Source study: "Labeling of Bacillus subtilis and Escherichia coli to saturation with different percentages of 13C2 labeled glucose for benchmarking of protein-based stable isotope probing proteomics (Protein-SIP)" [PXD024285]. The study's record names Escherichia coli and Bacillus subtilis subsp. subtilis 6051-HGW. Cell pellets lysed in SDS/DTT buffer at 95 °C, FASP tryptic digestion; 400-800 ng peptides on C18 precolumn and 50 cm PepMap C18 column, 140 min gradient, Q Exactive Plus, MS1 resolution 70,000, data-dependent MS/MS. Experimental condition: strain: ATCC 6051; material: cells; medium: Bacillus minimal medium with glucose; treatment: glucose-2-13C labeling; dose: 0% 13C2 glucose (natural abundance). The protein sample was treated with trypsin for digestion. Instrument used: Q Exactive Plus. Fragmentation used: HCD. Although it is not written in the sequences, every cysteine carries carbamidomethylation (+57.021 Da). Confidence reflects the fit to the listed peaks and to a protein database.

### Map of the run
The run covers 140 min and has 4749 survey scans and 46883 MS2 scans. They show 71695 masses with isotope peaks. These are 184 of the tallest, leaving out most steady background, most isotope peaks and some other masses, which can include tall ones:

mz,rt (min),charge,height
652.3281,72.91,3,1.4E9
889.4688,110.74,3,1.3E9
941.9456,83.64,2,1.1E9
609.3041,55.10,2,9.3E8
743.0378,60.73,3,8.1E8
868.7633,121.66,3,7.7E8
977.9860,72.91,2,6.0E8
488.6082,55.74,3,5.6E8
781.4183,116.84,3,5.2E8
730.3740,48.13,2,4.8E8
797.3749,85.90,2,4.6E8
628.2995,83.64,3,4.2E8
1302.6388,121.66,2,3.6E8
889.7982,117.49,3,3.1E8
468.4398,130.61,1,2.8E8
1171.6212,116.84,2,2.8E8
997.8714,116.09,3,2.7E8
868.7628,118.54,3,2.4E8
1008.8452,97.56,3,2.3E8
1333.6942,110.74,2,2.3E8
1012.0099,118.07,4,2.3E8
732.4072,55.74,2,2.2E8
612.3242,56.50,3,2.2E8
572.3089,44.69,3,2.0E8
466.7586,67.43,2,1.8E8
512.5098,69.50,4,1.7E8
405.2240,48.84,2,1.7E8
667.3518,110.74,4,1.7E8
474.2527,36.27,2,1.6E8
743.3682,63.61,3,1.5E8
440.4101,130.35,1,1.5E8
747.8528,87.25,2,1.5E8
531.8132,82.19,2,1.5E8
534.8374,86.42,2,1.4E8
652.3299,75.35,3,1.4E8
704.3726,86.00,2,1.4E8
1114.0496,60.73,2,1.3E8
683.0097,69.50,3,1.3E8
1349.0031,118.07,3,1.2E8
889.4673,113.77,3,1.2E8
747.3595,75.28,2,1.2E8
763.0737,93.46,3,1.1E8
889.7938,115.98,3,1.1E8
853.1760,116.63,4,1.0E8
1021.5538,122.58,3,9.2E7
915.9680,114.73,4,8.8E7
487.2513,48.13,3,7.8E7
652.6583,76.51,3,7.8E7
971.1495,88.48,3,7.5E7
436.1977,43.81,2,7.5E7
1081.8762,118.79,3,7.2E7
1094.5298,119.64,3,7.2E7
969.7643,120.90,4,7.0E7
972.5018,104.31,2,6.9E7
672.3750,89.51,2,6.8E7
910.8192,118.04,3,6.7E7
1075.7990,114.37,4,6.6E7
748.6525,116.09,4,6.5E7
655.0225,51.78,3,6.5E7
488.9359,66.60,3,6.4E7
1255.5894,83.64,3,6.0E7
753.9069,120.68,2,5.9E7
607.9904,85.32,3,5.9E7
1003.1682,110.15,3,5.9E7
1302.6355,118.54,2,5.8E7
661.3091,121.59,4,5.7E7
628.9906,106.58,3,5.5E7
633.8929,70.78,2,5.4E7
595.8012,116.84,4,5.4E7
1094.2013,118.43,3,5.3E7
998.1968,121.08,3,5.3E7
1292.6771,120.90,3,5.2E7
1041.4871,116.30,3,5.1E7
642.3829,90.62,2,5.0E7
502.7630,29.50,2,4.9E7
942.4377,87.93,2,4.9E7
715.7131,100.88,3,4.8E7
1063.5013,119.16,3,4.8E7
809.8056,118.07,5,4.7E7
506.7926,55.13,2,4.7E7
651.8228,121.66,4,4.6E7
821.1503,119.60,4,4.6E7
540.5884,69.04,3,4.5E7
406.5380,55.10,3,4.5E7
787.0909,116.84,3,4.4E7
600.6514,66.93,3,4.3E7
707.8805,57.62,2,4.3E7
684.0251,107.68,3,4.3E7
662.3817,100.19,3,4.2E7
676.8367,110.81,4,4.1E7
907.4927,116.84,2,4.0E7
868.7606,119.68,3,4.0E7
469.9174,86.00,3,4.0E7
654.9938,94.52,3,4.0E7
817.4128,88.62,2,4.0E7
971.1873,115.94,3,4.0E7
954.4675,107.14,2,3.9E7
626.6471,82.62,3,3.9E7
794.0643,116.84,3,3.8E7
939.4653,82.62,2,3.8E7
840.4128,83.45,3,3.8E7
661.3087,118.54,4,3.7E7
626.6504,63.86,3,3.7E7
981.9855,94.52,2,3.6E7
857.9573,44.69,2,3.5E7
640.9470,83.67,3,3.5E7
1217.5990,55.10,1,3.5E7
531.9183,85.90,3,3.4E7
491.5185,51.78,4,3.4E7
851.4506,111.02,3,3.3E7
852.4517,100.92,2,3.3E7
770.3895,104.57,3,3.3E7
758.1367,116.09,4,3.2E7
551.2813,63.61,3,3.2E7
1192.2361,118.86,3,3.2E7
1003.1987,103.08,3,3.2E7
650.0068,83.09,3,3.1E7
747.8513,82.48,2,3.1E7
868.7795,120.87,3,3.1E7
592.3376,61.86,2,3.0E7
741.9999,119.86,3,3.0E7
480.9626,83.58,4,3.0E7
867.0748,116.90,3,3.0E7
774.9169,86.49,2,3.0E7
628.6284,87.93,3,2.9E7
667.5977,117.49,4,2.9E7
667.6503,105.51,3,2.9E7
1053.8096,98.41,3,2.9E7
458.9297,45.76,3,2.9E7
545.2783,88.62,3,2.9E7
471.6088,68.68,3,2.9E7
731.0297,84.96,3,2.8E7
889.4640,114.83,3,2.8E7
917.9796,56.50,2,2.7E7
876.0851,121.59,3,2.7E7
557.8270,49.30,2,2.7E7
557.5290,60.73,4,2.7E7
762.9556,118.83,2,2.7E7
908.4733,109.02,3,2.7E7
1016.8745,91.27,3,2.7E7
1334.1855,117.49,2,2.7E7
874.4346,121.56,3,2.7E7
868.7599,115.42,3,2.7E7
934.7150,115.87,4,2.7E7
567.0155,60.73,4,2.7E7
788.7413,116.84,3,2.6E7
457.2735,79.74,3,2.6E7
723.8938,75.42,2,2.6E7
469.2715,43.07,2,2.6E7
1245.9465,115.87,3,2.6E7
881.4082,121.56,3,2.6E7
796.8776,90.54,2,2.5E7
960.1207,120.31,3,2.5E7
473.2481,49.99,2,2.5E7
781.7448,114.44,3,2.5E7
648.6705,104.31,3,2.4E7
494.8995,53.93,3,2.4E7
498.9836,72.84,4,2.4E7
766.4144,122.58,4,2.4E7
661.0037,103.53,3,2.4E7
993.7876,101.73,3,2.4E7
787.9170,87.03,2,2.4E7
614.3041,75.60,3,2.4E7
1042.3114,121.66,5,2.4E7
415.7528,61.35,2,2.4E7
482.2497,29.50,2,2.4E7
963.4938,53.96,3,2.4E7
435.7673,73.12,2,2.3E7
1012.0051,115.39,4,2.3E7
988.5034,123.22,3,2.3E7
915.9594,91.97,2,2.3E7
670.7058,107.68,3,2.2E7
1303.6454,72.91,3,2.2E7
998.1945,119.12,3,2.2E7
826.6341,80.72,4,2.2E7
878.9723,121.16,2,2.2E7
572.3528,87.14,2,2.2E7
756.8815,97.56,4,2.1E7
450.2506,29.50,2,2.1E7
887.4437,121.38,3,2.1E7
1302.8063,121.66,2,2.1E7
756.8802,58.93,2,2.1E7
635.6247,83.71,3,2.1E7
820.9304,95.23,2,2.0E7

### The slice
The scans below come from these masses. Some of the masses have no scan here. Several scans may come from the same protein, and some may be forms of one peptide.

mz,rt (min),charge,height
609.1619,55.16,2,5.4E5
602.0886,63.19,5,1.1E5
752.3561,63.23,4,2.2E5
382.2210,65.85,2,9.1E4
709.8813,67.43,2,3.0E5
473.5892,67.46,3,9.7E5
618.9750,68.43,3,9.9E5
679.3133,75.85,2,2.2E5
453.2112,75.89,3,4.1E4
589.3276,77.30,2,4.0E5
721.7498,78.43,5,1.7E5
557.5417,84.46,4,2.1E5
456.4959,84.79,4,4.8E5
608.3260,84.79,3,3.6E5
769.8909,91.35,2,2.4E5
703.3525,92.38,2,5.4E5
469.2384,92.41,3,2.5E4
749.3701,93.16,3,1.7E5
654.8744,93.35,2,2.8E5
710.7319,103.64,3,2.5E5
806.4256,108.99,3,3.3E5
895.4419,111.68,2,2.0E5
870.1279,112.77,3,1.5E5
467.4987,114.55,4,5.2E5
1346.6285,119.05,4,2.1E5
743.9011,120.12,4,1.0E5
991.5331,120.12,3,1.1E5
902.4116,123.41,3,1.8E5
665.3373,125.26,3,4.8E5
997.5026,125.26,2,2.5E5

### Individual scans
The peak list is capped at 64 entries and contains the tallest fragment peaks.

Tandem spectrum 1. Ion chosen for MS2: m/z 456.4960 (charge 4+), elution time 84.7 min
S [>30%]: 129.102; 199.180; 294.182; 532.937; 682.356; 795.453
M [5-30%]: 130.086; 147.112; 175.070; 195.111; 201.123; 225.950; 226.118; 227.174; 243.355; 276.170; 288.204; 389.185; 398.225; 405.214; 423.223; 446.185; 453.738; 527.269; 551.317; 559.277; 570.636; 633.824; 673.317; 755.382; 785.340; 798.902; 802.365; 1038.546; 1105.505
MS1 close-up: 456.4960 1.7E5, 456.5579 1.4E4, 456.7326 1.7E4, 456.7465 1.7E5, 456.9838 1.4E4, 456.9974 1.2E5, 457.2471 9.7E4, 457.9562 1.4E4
Peptide matches:
1. IISDKDLNEIMKEFK 0.99
Source protein: Uncharacterized protein YjcS (yjcS, O31641)
Identified fragments: 129.102 y1-H2O+; 130.086 y1-NH3+; 147.112 y1+; 199.180 a2+; 201.123 internal IS; 227.174 b2+; 276.170 y2-H2O+; 294.182 y2+; 389.185 internal MKE; 398.225 y6++; 405.214 y3-H2O+; 423.223 y3+; 446.185 internal SDKD; 453.738 y7-H2O++; 532.937 y13+++; 551.317 y4+; 570.636 y14+++; 633.824 y10++; 682.356 y5+; 755.382 y12++; 795.453 y6+; 798.902 y13++; 1038.546 y8+

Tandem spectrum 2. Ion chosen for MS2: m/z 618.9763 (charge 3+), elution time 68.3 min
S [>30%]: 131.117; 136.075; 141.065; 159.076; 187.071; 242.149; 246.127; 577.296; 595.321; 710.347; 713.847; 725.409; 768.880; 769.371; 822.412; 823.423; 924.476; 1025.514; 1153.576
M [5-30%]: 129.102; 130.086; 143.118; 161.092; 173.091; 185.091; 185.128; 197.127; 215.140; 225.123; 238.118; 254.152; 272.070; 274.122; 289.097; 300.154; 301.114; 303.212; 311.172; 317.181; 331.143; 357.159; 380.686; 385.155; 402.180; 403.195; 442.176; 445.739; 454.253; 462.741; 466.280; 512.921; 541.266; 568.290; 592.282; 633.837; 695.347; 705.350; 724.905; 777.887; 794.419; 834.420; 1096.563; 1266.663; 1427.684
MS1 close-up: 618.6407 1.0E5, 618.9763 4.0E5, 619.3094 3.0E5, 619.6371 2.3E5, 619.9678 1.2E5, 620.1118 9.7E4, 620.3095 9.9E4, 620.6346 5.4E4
Peptide matches: no reliable match

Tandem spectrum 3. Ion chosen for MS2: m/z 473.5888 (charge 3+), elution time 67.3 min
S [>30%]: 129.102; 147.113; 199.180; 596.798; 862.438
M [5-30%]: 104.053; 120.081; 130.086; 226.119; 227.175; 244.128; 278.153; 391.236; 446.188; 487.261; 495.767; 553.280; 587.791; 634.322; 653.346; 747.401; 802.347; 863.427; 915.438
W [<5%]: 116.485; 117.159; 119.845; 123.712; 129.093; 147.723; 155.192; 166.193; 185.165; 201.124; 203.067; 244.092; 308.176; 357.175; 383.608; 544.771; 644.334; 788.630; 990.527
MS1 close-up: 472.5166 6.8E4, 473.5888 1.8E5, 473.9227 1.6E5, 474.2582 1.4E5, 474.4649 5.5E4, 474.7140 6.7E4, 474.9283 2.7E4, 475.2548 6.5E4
Against scan 1, the neutral mass is about 404.21 Da lighter. Shared peaks include scan 1's b2+ and y1+. Shifted by that mass, divided by the ion's charge: scan 1's y5+ to 278.153 (y2+ here), y6+ to 391.236 (y3+ here), y8+ to 634.322 (y5+ here), y12++ to 553.280 (y9++ here), y13++ to 596.798 (y10++ here).
Peptide matches:
1. IISDKDLNEIMK 0.99
Source protein: Uncharacterized protein YjcS (yjcS, O31641)
Identified fragments: 104.053 imm. M; 129.102 y1-H2O+; 130.086 y1-NH3+; 147.113 y1+; 199.180 a2+; 201.124 internal IS; 203.067 internal SD; 227.175 b2+; 244.092 internal NE; 244.128 internal DK; 278.153 y2+; 357.175 internal LNE; 391.236 y3+; 446.188 internal SDKD; 495.767 y8++; 544.771 y9-NH3++; 553.280 y9++; 587.791 y10-H2O++; 596.798 y10++; 634.322 y5+; 644.334 y11-H2O++; 747.401 y6+; 862.438 y7+; 990.527 y8+

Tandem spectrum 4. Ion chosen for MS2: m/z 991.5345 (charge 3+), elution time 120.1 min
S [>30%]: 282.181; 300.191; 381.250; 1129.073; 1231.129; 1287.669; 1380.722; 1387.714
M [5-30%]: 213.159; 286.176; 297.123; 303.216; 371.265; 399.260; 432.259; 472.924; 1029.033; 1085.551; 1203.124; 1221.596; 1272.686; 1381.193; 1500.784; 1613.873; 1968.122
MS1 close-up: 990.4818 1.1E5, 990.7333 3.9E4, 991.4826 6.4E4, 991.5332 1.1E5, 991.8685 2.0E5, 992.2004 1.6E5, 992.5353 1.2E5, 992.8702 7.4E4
Peptide matches:
1. IVSVLGFSLGEQELLDQEIEDLIEKR 0.99
Source protein: Cysteine--tRNA ligase (cysS, Q06752)
Identified fragments: 213.159 b2+; 282.181 b3-H2O+; 286.176 internal VSV; 300.191 b3+; 303.216 y2+; 371.265 a4+; 381.250 b4-H2O+; 399.260 b4+; 432.259 y3+; 1029.033 y17++; 1085.551 y18++; 1129.073 y19++; 1231.129 y21++; 1272.686 y10+; 1287.669 y22++; 1380.722 y24++; 1387.714 y11+; 1500.784 y12+; 1613.873 y13+

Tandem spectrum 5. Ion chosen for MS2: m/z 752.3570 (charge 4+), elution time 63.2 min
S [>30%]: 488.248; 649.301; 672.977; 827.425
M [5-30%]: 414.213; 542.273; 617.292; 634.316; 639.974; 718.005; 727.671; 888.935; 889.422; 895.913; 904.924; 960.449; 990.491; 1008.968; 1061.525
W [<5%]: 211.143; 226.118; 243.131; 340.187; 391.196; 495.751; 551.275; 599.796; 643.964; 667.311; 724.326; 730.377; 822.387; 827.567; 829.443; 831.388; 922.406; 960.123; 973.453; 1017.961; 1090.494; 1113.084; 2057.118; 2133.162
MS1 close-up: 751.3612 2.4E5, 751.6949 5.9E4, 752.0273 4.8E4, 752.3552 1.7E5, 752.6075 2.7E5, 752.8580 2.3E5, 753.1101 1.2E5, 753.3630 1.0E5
Peptide matches:
1. KLEEETNKEEGCITFHAYPLEPSER 0.99
Source protein: Uncharacterized protein YjcS (yjcS, O31641)
Identified fragments: 211.143 internal PL; 340.187 internal PLE; 391.196 y3+; 414.213 y7++; 488.248 y4+; 495.751 y8++; 542.273 b9-H2O++; 551.275 b9++; 599.796 y10++; 617.292 y5+; 649.301 b16+++; 672.977 b17+++; 724.326 b12++; 730.377 y6+; 822.387 b14-H2O++; 827.425 y7+; 831.388 b14++; 888.935 y15++; 895.913 b15-H2O++; 904.924 b15++; 922.406 y23+++; 960.123 y24+++; 973.453 b16++; 990.491 y8+; 1008.968 b17++; 1017.961 y17++; 1061.525 y9+; 1090.494 b18++

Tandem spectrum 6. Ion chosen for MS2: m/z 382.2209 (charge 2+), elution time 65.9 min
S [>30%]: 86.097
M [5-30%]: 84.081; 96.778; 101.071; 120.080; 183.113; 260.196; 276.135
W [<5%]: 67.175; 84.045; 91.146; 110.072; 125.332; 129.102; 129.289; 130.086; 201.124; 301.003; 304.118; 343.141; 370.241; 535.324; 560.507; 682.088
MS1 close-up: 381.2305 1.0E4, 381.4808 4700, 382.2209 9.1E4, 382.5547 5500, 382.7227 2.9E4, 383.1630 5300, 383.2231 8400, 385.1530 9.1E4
Peptide matches:
1. IDAFGLK 0.80
Source protein: Translocation and assembly module subunit TamB (tamB, P39321, Escherichia coli), if the peptide is right
Identified fragments: 84.081 imm. K-NH3; 86.097 imm. L/I; 120.080 imm. F; 129.102 y1-H2O+; 130.086 y1-NH3+; 201.124 a2+; 260.196 y2+; 276.135 internal AFG; 535.324 y5+

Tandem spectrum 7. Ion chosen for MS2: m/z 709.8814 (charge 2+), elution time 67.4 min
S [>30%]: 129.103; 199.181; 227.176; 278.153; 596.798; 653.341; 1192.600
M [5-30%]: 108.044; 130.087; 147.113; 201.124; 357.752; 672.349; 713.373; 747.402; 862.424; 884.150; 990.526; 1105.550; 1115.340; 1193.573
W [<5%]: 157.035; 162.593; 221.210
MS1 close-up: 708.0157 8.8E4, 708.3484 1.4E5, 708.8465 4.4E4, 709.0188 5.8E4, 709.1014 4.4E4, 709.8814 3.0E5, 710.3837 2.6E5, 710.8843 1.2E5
Same neutral mass as scan 3, at another charge and at about the same time. The peaks in common include scan 3's b2+, y1+, y2+, y6+, y7+, y8+ and y10++.
Peptide matches:
1. IISDKDLNEIMK 0.99
Source protein: Uncharacterized protein YjcS (yjcS, O31641)
Identified fragments: 129.103 y1-H2O+; 130.087 y1-NH3+; 147.113 y1+; 199.181 a2+; 201.124 internal IS; 227.176 b2+; 278.153 y2+; 596.798 y10++; 653.341 y11++; 672.349 b6+; 747.402 y6+; 862.424 y7+; 990.526 y8+; 1105.550 y9+; 1192.600 y10+

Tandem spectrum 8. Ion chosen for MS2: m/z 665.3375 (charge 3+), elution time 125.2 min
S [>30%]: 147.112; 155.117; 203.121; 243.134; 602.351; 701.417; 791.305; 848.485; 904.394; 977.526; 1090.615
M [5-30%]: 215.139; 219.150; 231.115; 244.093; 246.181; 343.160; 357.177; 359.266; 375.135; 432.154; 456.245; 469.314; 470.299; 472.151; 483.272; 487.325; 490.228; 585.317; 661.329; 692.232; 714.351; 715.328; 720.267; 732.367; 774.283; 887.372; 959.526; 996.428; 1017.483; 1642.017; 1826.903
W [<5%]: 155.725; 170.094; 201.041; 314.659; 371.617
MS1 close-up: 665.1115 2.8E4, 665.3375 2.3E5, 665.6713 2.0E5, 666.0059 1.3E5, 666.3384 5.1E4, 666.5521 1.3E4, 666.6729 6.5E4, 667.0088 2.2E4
Peptide matches:
1. VMENMDAIIEFVDQLVK 0.99
Source protein: Cysteine--tRNA ligase (cysS, Q06752)
Identified fragments: 147.112 y1+; 203.121 a2+; 215.139 internal IE-CO; 231.115 b2+; 243.134 internal IE; 244.093 internal EN; 246.181 y2+; 343.160 internal VDQ; 357.177 internal DQL; 359.266 y3+; 375.135 internal MEN; 432.154 internal NMDA; 456.245 internal VDQL; 469.314 y4-H2O+; 470.299 y4-NH3+; 487.325 y4+; 490.228 internal FVDQ; 585.317 y5-NH3+; 602.351 y5+; 701.417 y6+; 720.267 b6+; 774.283 b7-NH3+; 791.305 b7+; 848.485 y7+; 887.372 b8-NH3+; 904.394 b8+; 959.526 y8-H2O+; 977.526 y8+; 1017.483 b9+; 1090.615 y9+

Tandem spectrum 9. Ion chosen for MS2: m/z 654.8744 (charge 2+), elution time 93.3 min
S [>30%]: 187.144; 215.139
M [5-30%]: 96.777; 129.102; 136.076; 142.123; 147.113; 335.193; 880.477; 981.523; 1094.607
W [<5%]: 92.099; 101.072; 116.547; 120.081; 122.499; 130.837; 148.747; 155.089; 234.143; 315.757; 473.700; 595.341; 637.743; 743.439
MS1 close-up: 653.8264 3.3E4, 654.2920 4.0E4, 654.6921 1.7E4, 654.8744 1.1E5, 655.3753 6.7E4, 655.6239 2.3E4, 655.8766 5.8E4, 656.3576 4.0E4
Peptide matches:
1. TLLTGDLFITSK 0.99
Source protein: Probable metallo-hydrolase YybB (yybB, P37502)
Identified fragments: 120.081 imm. F; 129.102 y1-H2O+; 147.113 y1+; 187.144 a2+; 215.139 b2+; 234.143 y2+; 335.193 y3+; 595.341 y5+; 880.477 y8+; 981.523 y9+; 1094.607 y10+

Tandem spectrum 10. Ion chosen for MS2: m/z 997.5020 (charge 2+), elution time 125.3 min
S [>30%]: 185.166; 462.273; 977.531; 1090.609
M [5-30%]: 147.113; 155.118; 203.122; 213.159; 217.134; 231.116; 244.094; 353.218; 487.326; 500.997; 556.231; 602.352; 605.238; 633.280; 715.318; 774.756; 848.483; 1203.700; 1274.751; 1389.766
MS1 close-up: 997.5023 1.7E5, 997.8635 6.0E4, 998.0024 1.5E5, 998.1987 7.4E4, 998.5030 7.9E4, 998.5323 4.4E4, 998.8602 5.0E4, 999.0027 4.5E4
Same neutral mass as scan 8, at another charge and at about the same time. Shared peaks include that scan's b2+, y1+, y4+, y5+, y7+, y8+ and y9+.
Peptide matches:
1. VMENMDAIIEFVDQLVK 0.99
Source protein: Cysteine--tRNA ligase (cysS, Q06752)
Identified fragments: 147.113 y1+; 185.166 internal LV-CO; 203.122 a2+; 213.159 internal LV; 231.116 b2+; 244.094 internal EN; 487.326 y4+; 602.352 y5+; 605.238 b5+; 848.483 y7+; 977.531 y8+; 1090.609 y9+; 1203.700 y10+; 1274.751 y11+; 1389.766 y12+

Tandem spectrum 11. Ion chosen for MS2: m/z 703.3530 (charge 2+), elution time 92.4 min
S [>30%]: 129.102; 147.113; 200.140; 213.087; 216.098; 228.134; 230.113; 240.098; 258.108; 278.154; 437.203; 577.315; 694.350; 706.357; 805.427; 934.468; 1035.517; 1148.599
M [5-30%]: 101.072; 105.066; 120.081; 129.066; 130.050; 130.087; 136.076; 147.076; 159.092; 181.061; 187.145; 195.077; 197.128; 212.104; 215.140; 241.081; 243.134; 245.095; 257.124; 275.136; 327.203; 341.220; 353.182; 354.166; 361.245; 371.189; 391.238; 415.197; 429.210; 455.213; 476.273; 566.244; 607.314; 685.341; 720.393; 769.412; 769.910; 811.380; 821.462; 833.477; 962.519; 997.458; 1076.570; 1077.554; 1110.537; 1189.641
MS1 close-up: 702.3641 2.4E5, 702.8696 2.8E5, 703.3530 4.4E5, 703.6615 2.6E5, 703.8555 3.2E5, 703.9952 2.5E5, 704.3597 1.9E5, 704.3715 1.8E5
Peptide matches:
1. QELTEVEWLMK 0.99
Source protein: Uncharacterized protein YjcS (yjcS, O31641)
Identified fragments: 101.072 a1+; 129.102 y1-H2O+; 130.087 y1-NH3+; 147.113 y1+; 159.092 imm. W; 187.145 internal LT-CO; 197.128 internal LT-H2O; 215.140 internal LT; 230.113 a2+; 240.098 b2-H2O+; 241.081 b2-NH3+; 243.134 internal EL; 258.108 b2+; 278.154 y2+; 353.182 b3-H2O+; 354.166 b3-NH3+; 371.189 b3+; 391.238 y3+; 415.197 internal VEW; 429.210 internal EWL; 455.213 b4-NH3+; 577.315 y4+; 694.350 p-H2O++; 706.357 y5+; 805.427 y6+; 811.380 b7-H2O+; 934.468 y7+; 997.458 b8-H2O+; 1035.517 y8+; 1110.537 b9-H2O+; 1148.599 y9+

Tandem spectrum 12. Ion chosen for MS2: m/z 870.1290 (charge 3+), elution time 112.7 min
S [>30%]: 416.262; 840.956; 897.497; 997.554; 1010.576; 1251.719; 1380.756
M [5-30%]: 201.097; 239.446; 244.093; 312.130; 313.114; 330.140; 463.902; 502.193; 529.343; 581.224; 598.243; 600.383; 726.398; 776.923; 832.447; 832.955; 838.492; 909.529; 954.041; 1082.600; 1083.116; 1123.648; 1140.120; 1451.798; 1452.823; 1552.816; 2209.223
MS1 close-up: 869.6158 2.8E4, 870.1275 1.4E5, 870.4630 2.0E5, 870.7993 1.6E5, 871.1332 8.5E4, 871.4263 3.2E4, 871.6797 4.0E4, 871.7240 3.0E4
Peptide matches:
1. NSQDGISLIQTAEGALTATHAILQR 0.75
Identified fragments: 244.093 internal QD; 312.130 b3-H2O+; 313.114 b3-NH3+; 330.140 b3+; 416.262 y3+; 502.193 b5+; 529.343 y4+; 598.243 b6-NH3+; 600.383 y5+; 726.398 y14++; 776.923 y15++; 832.447 y16-NH3++; 832.955 y16-NH3++ isotope; 838.492 y7+; 840.956 y16++; 897.497 y17++; 909.529 y8+; 954.041 y18++; 997.554 y19++; 1010.576 y9+; 1082.600 y21++; 1123.648 y10+; 1140.120 y22++; 1251.719 y12+; 1380.756 y13+; 1451.798 y14+

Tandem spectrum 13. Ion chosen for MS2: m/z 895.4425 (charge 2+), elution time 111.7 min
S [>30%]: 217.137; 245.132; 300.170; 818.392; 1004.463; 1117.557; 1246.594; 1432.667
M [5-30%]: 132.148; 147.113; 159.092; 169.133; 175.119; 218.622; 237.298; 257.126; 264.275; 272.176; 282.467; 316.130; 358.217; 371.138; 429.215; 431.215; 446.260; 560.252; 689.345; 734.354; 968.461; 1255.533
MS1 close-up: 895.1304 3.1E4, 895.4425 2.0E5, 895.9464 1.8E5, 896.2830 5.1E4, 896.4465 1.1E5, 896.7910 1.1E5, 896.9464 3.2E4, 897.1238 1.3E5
Peptide matches:
1. IMLWEIWENEEAVK 0.99
Source protein: Uncharacterized protein YjcS (yjcS, O31641)
Identified fragments: 147.113 y1+; 159.092 imm. W; 217.137 a2+; 245.132 b2+; 272.176 internal LW-CO; 300.170 internal LW; 316.130 internal WE; 358.217 b3+; 429.215 internal LWE; 446.260 y4+; 560.252 internal MLWE; 689.345 y6+; 818.392 y7+; 1004.463 y8+; 1117.557 y9+; 1246.594 y10+; 1432.667 y11+

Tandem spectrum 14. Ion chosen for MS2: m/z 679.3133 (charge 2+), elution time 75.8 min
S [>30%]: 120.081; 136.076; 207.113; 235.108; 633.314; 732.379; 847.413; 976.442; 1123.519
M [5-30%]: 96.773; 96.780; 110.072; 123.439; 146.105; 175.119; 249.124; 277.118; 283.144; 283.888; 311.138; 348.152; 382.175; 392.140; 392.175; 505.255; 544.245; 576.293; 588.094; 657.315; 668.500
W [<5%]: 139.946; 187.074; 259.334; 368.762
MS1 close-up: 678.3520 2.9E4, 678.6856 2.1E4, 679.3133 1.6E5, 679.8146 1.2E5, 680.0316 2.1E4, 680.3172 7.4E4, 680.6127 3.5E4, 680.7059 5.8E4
Peptide matches:
1. AYFEDVGALGCR 0.99
Source protein: Cysteine--tRNA ligase (cysS, Q06752)
Identified fragments: 120.081 imm. F; 136.076 imm. Y; 175.119 y1+; 207.113 a2+; 235.108 b2+; 249.124 internal FE-CO; 277.118 internal FE; 283.144 internal YF-CO; 311.138 internal YF; 382.175 b3+; 392.175 y3+; 505.255 y4+; 576.293 y5+; 633.314 y6+; 732.379 y7+; 847.413 y8+; 976.442 y9+; 1123.519 y10+

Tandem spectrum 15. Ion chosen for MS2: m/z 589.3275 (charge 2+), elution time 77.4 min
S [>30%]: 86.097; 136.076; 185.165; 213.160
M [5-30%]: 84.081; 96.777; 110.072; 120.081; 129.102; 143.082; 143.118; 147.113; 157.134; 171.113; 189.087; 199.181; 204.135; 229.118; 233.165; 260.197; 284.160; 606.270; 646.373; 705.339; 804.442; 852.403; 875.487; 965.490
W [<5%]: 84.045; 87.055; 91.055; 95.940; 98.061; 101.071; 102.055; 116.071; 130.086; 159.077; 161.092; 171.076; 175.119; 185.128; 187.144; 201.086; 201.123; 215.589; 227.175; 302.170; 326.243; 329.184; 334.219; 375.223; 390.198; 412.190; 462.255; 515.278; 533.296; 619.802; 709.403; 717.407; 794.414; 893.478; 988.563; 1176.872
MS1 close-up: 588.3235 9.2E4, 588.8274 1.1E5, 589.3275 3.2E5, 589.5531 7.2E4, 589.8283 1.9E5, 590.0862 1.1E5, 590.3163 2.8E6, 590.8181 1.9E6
Peptide matches:
1. VLLFVTDNEK 0.95
Source protein: General stress protein 17M (yflT, P80241)
Identified fragments: 84.045 imm. E-H2O; 84.081 imm. K-NH3; 86.097 imm. L/I; 87.055 imm. N; 102.055 imm. E; 120.081 imm. F; 129.102 y1-H2O+; 130.086 y1-NH3+; 147.113 y1+; 185.165 a2+; 199.181 internal LL-CO; 201.123 internal VT; 213.160 b2+; 227.175 internal LL; 326.243 b3+; 390.198 y3+; 606.270 y5+; 705.339 y6+; 852.403 y7+; 965.490 y8+
Looks chimeric with: STLASAIASDLK, 2+, precursor 588.83. Ions: 189.087 b2+; 260.197 y2+; 302.170 b3+; 375.223 y3+; 462.255 y4+; 646.373 y6+; 804.442 y8+; 875.487 y9+; 988.563 y10+

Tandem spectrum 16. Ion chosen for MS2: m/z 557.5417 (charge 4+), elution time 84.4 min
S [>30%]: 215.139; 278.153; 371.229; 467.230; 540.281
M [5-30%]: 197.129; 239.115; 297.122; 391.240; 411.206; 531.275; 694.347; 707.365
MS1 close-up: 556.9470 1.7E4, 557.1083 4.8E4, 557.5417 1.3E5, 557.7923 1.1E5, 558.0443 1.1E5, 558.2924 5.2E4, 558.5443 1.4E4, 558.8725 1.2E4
Peptide matches:
1. HTIDVQKQELTEVEWLMK 0.90
Source protein: Uncharacterized protein YjcS (yjcS, O31641)
Identified fragments: 197.129 internal TI-H2O; 215.139 internal TI; 239.115 b2+; 278.153 y2+; 391.240 y3+; 467.230 b4+; 531.275 b9-H2O++; 540.281 b9++; 694.347 b6+

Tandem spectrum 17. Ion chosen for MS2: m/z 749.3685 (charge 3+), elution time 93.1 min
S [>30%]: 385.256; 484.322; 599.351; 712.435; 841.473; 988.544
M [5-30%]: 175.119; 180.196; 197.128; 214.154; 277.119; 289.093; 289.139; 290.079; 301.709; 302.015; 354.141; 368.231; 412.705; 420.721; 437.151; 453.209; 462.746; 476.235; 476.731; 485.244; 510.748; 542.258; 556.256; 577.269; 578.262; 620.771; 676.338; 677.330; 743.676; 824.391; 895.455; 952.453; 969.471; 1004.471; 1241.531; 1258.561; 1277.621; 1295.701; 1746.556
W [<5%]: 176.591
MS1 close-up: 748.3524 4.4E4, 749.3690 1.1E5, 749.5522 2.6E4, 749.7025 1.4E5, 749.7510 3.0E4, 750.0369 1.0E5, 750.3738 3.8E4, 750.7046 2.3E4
Peptide matches:
1. QLSEHVFQCEFELDVPLR 0.90
Source protein: Probable metallo-hydrolase YybB (yybB, P37502)
Identified fragments: 175.119 y1+; 197.128 internal VP; 214.154 a2+; 277.119 internal EF; 289.139 b5-H2O++; 290.079 internal CE; 354.141 internal SEH; 368.231 y3-NH3+; 385.256 y3+; 412.705 b7-NH3++; 437.151 internal CEF; 453.209 internal SEHV; 476.235 b8-H2O++; 476.731 b8-NH3++; 484.322 y4+; 485.244 b8++; 556.256 b9-H2O++; 577.269 b5-H2O+; 578.262 b5-NH3+; 599.351 y5+; 620.771 b10-H2O++; 676.338 b6-H2O+; 677.330 b6-NH3+; 712.435 y6+; 841.473 y7+; 952.453 b8-NH3+; 969.471 b8+; 988.544 y8+; 1241.531 b10-NH3+; 1258.561 b10+; 1277.621 y10+

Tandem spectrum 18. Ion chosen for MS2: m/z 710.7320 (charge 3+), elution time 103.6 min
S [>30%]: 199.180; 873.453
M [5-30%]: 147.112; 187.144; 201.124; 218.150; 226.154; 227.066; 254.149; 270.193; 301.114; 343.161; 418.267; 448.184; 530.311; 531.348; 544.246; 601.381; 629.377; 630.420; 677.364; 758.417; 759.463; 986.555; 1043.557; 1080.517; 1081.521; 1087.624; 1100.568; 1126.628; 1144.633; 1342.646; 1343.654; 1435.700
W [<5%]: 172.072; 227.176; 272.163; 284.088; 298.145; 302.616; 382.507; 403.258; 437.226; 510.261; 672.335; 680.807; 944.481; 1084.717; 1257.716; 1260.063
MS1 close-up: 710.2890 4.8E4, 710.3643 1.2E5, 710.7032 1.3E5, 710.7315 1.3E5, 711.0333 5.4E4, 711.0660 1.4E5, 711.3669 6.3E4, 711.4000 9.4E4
Peptide matches:
1. RIPYVEDIGTINEVISLAK 0.99
Source protein: Putative pyruvate, phosphate dikinase regulatory protein (yqfL, P54470)
Identified fragments: 147.112 y1+; 201.124 y2-NH3+; 218.150 y2+; 270.193 b2+; 343.161 internal NEV; 418.267 y4+; 437.226 b7++; 530.311 b4+; 531.348 y5+; 601.381 a5+; 629.377 b5+; 630.420 y6+; 677.364 b12-H2O++; 758.417 b6+; 759.463 y7+; 873.453 b7+; 1043.557 b9+; 1087.624 y10+; 1126.628 y11-H2O+; 1257.716 y12+

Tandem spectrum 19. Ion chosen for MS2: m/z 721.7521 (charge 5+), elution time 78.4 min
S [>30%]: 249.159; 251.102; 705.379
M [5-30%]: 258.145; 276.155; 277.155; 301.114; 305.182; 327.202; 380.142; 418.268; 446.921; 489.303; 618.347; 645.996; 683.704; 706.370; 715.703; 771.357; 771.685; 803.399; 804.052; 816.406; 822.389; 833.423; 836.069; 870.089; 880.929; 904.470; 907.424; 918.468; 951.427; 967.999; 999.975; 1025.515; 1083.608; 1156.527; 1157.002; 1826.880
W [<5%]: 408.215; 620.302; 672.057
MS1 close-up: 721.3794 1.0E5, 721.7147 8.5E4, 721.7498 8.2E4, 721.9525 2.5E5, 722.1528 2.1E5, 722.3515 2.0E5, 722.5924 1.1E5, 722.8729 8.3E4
Peptide matches:
1. YLGDQIDIHAGGQDLTFPHHENEIAQSEALTGK 0.90
Source protein: Cysteine--tRNA ligase (cysS, Q06752)
Identified fragments: 249.159 a2+; 277.155 b2+; 301.114 internal GDQ; 305.182 y3+; 408.215 y8-H2O++; 418.268 y4+; 489.303 y5+; 618.347 y6+; 705.379 y7+; 816.406 y8-NH3+; 833.423 y8+; 880.929 y16++; 904.470 y9+; 918.468 b8+; 1826.880 b17-H2O+

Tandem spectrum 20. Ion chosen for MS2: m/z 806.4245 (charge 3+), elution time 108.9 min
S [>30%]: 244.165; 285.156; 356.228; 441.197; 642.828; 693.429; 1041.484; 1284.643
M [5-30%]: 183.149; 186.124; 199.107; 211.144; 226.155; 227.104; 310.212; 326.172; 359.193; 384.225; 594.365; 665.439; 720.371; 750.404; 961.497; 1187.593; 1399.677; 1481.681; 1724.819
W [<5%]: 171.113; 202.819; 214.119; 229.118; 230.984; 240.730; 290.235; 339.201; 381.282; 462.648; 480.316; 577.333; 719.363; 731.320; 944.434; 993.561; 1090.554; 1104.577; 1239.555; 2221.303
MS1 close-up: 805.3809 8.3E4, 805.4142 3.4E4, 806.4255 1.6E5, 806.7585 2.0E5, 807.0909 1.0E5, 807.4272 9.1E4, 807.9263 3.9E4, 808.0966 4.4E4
Peptide matches:
1. VANVPIVPEVDPPEELFNVDPK 0.99
Source protein: Putative pyruvate, phosphate dikinase regulatory protein (yqfL, P54470)
Identified fragments: 171.113 b2+; 183.149 internal PI-CO; 186.124 internal NV-CO; 199.107 internal PE-CO; 211.144 internal PI; 214.119 internal NV; 226.155 y2-H2O+; 227.104 internal PE; 229.118 internal EV; 244.165 y2+; 285.156 b3+; 310.212 internal VPI; 326.172 internal VPE; 356.228 a4+; 359.193 y3+; 384.225 b4+; 441.197 internal PEVD; 577.333 b6-NH3+; 594.365 b6+; 642.828 y11++; 665.439 a7+; 693.429 b7+; 961.497 y8+; 1187.593 y10+; 1284.643 y11+; 1399.677 y12+; 1724.819 y15+

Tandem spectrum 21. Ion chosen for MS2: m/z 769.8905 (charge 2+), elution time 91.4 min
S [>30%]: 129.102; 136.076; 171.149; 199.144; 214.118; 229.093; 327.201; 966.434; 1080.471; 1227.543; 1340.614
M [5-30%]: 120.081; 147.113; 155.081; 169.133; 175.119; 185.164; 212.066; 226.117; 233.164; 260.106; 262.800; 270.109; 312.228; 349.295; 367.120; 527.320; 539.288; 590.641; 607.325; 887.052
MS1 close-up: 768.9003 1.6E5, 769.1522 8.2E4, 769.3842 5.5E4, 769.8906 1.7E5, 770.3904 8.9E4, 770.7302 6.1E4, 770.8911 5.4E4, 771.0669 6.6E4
Peptide matches:
1. VVIFNDEDLEFAK 0.90
Source protein: 7-carboxy-7-deazaguanine synthase (queE, O31677)
Identified fragments: 120.081 imm. F; 129.102 y1-H2O+; 147.113 y1+; 171.149 a2+; 199.144 b2+; 312.228 b3+; 966.434 y8+; 1080.471 y9+; 1227.543 y10+; 1340.614 y11+

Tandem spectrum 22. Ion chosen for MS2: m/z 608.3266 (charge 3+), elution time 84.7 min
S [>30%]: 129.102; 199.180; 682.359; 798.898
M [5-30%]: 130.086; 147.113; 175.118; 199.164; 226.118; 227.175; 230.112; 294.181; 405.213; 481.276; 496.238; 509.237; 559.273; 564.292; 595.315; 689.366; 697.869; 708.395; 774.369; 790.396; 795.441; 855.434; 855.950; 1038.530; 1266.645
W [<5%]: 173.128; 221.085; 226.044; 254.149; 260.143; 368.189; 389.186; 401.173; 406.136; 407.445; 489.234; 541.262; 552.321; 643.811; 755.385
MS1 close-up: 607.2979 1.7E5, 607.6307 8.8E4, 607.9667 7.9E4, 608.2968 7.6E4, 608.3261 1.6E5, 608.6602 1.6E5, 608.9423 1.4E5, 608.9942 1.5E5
The same neutral mass as scan 1, at another charge and at about the same time. Recurring here: that scan's b2+, y1+, y2+, y5+, y6+, y8+, y12++ and y13++.
Peptide matches:
1. IISDKDLNEIMKEFK 0.99
Source protein: Uncharacterized protein YjcS (yjcS, O31641)
Identified fragments: 129.102 y1-H2O+; 130.086 y1-NH3+; 147.113 y1+; 199.180 a2+; 227.175 b2+; 260.143 internal MK; 294.181 y2+; 389.186 internal MKE; 405.213 y3-H2O+; 682.359 y5+; 697.869 y11++; 755.385 y12++; 795.441 y6+; 798.898 y13++; 855.434 y14++; 1038.530 y8+; 1266.645 y10+

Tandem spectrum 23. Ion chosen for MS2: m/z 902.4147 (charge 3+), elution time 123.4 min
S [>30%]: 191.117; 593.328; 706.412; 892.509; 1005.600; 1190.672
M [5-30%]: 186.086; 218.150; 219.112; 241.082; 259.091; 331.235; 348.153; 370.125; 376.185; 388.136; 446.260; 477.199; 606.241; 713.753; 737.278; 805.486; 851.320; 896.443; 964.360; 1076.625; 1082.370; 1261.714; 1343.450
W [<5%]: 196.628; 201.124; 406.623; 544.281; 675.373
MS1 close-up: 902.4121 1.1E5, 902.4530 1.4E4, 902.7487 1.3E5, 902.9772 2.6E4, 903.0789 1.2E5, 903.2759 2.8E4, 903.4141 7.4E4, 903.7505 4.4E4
Peptide matches:
1. AFEEEMDDDFNTANAISVLFDLAK 0.99
Source protein: Cysteine--tRNA ligase (cysS, Q06752)
Identified fragments: 186.086 internal AN; 191.117 a2+; 201.124 y2-NH3+; 218.150 y2+; 219.112 b2+; 241.082 internal EE-H2O; 259.091 internal EE; 331.235 y3+; 348.153 b3+; 370.125 internal EEE-H2O; 376.185 internal LFD; 388.136 internal EEE; 446.260 y4+; 477.199 b4+; 593.328 y5+; 606.241 b5+; 706.412 y6+; 737.278 b6+; 805.486 y7+; 892.509 y8+; 1005.600 y9+; 1076.625 y10+; 1082.370 b9+; 1190.672 y11+; 1261.714 y12+; 1343.450 b11+

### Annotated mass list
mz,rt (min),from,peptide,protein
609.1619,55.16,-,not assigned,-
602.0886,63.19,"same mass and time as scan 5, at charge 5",KLEEETNKEEGCITFHAYPLEPSER,yjcS
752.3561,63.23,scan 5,KLEEETNKEEGCITFHAYPLEPSER,yjcS
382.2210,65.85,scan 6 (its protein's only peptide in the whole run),IDAFGLK (uncertain),"tamB, if the peptide is right (rests on one peptide)"
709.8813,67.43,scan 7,IISDKDLNEIMK,yjcS
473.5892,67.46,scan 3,IISDKDLNEIMK,yjcS
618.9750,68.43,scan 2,not assigned,-
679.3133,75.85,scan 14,AYFEDVGALGCR,cysS
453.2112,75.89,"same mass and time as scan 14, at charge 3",AYFEDVGALGCR,cysS
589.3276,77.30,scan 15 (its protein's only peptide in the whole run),VLLFVTDNEK,yflT (rests on one peptide)
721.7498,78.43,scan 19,YLGDQIDIHAGGQDLTFPHHENEIAQSEALTGK,cysS
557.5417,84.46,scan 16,HTIDVQKQELTEVEWLMK,yjcS
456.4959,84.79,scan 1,IISDKDLNEIMKEFK,yjcS
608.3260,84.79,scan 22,IISDKDLNEIMKEFK,yjcS
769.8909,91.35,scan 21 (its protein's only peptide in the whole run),VVIFNDEDLEFAK,queE (rests on one peptide)
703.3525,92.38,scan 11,QELTEVEWLMK,yjcS
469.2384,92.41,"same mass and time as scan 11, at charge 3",QELTEVEWLMK,yjcS
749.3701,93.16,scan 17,QLSEHVFQCEFELDVPLR,yybB
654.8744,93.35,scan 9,TLLTGDLFITSK,yybB
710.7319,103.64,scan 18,RIPYVEDIGTINEVISLAK,yqfL
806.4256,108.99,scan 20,VANVPIVPEVDPPEELFNVDPK,yqfL
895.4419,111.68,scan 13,IMLWEIWENEEAVK,yjcS
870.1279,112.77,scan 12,NSQDGISLIQTAEGALTATHAILQR (uncertain),-
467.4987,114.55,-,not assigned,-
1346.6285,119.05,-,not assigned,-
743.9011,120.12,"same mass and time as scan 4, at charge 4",IVSVLGFSLGEQELLDQEIEDLIEKR,cysS
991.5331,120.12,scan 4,IVSVLGFSLGEQELLDQEIEDLIEKR,cysS
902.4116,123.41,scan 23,AFEEEMDDDFNTANAISVLFDLAK,cysS
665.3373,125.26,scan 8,VMENMDAIIEFVDQLVK,cysS
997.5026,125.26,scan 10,VMENMDAIIEFVDQLVK,cysS

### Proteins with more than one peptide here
- Scans 1, 3, 5, 7, 11, 13, 16 and 22: 6 peptides of Uncharacterized protein YjcS (yjcS, O31641). These scans cover residues 22-61, 63-76 and 83-100 of its 105 residues.
- Scans 4, 8, 10, 14, 19 and 23: 5 peptides of Cysteine--tRNA ligase (cysS, Q06752). These scans cover residues 96-107, 115-131, 216-248, 353-376 and 402-427 of its 466 residues.
- Scans 9 and 17: 2 peptides of Probable metallo-hydrolase YybB (yybB, P37502). These scans cover residues 5-22 and 153-164 of its 220 residues.
- Scans 18 and 20: 2 peptides of Putative pyruvate, phosphate dikinase regulatory protein (yqfL, P54470). These scans cover residues 39-57 and 171-192 of its 270 residues.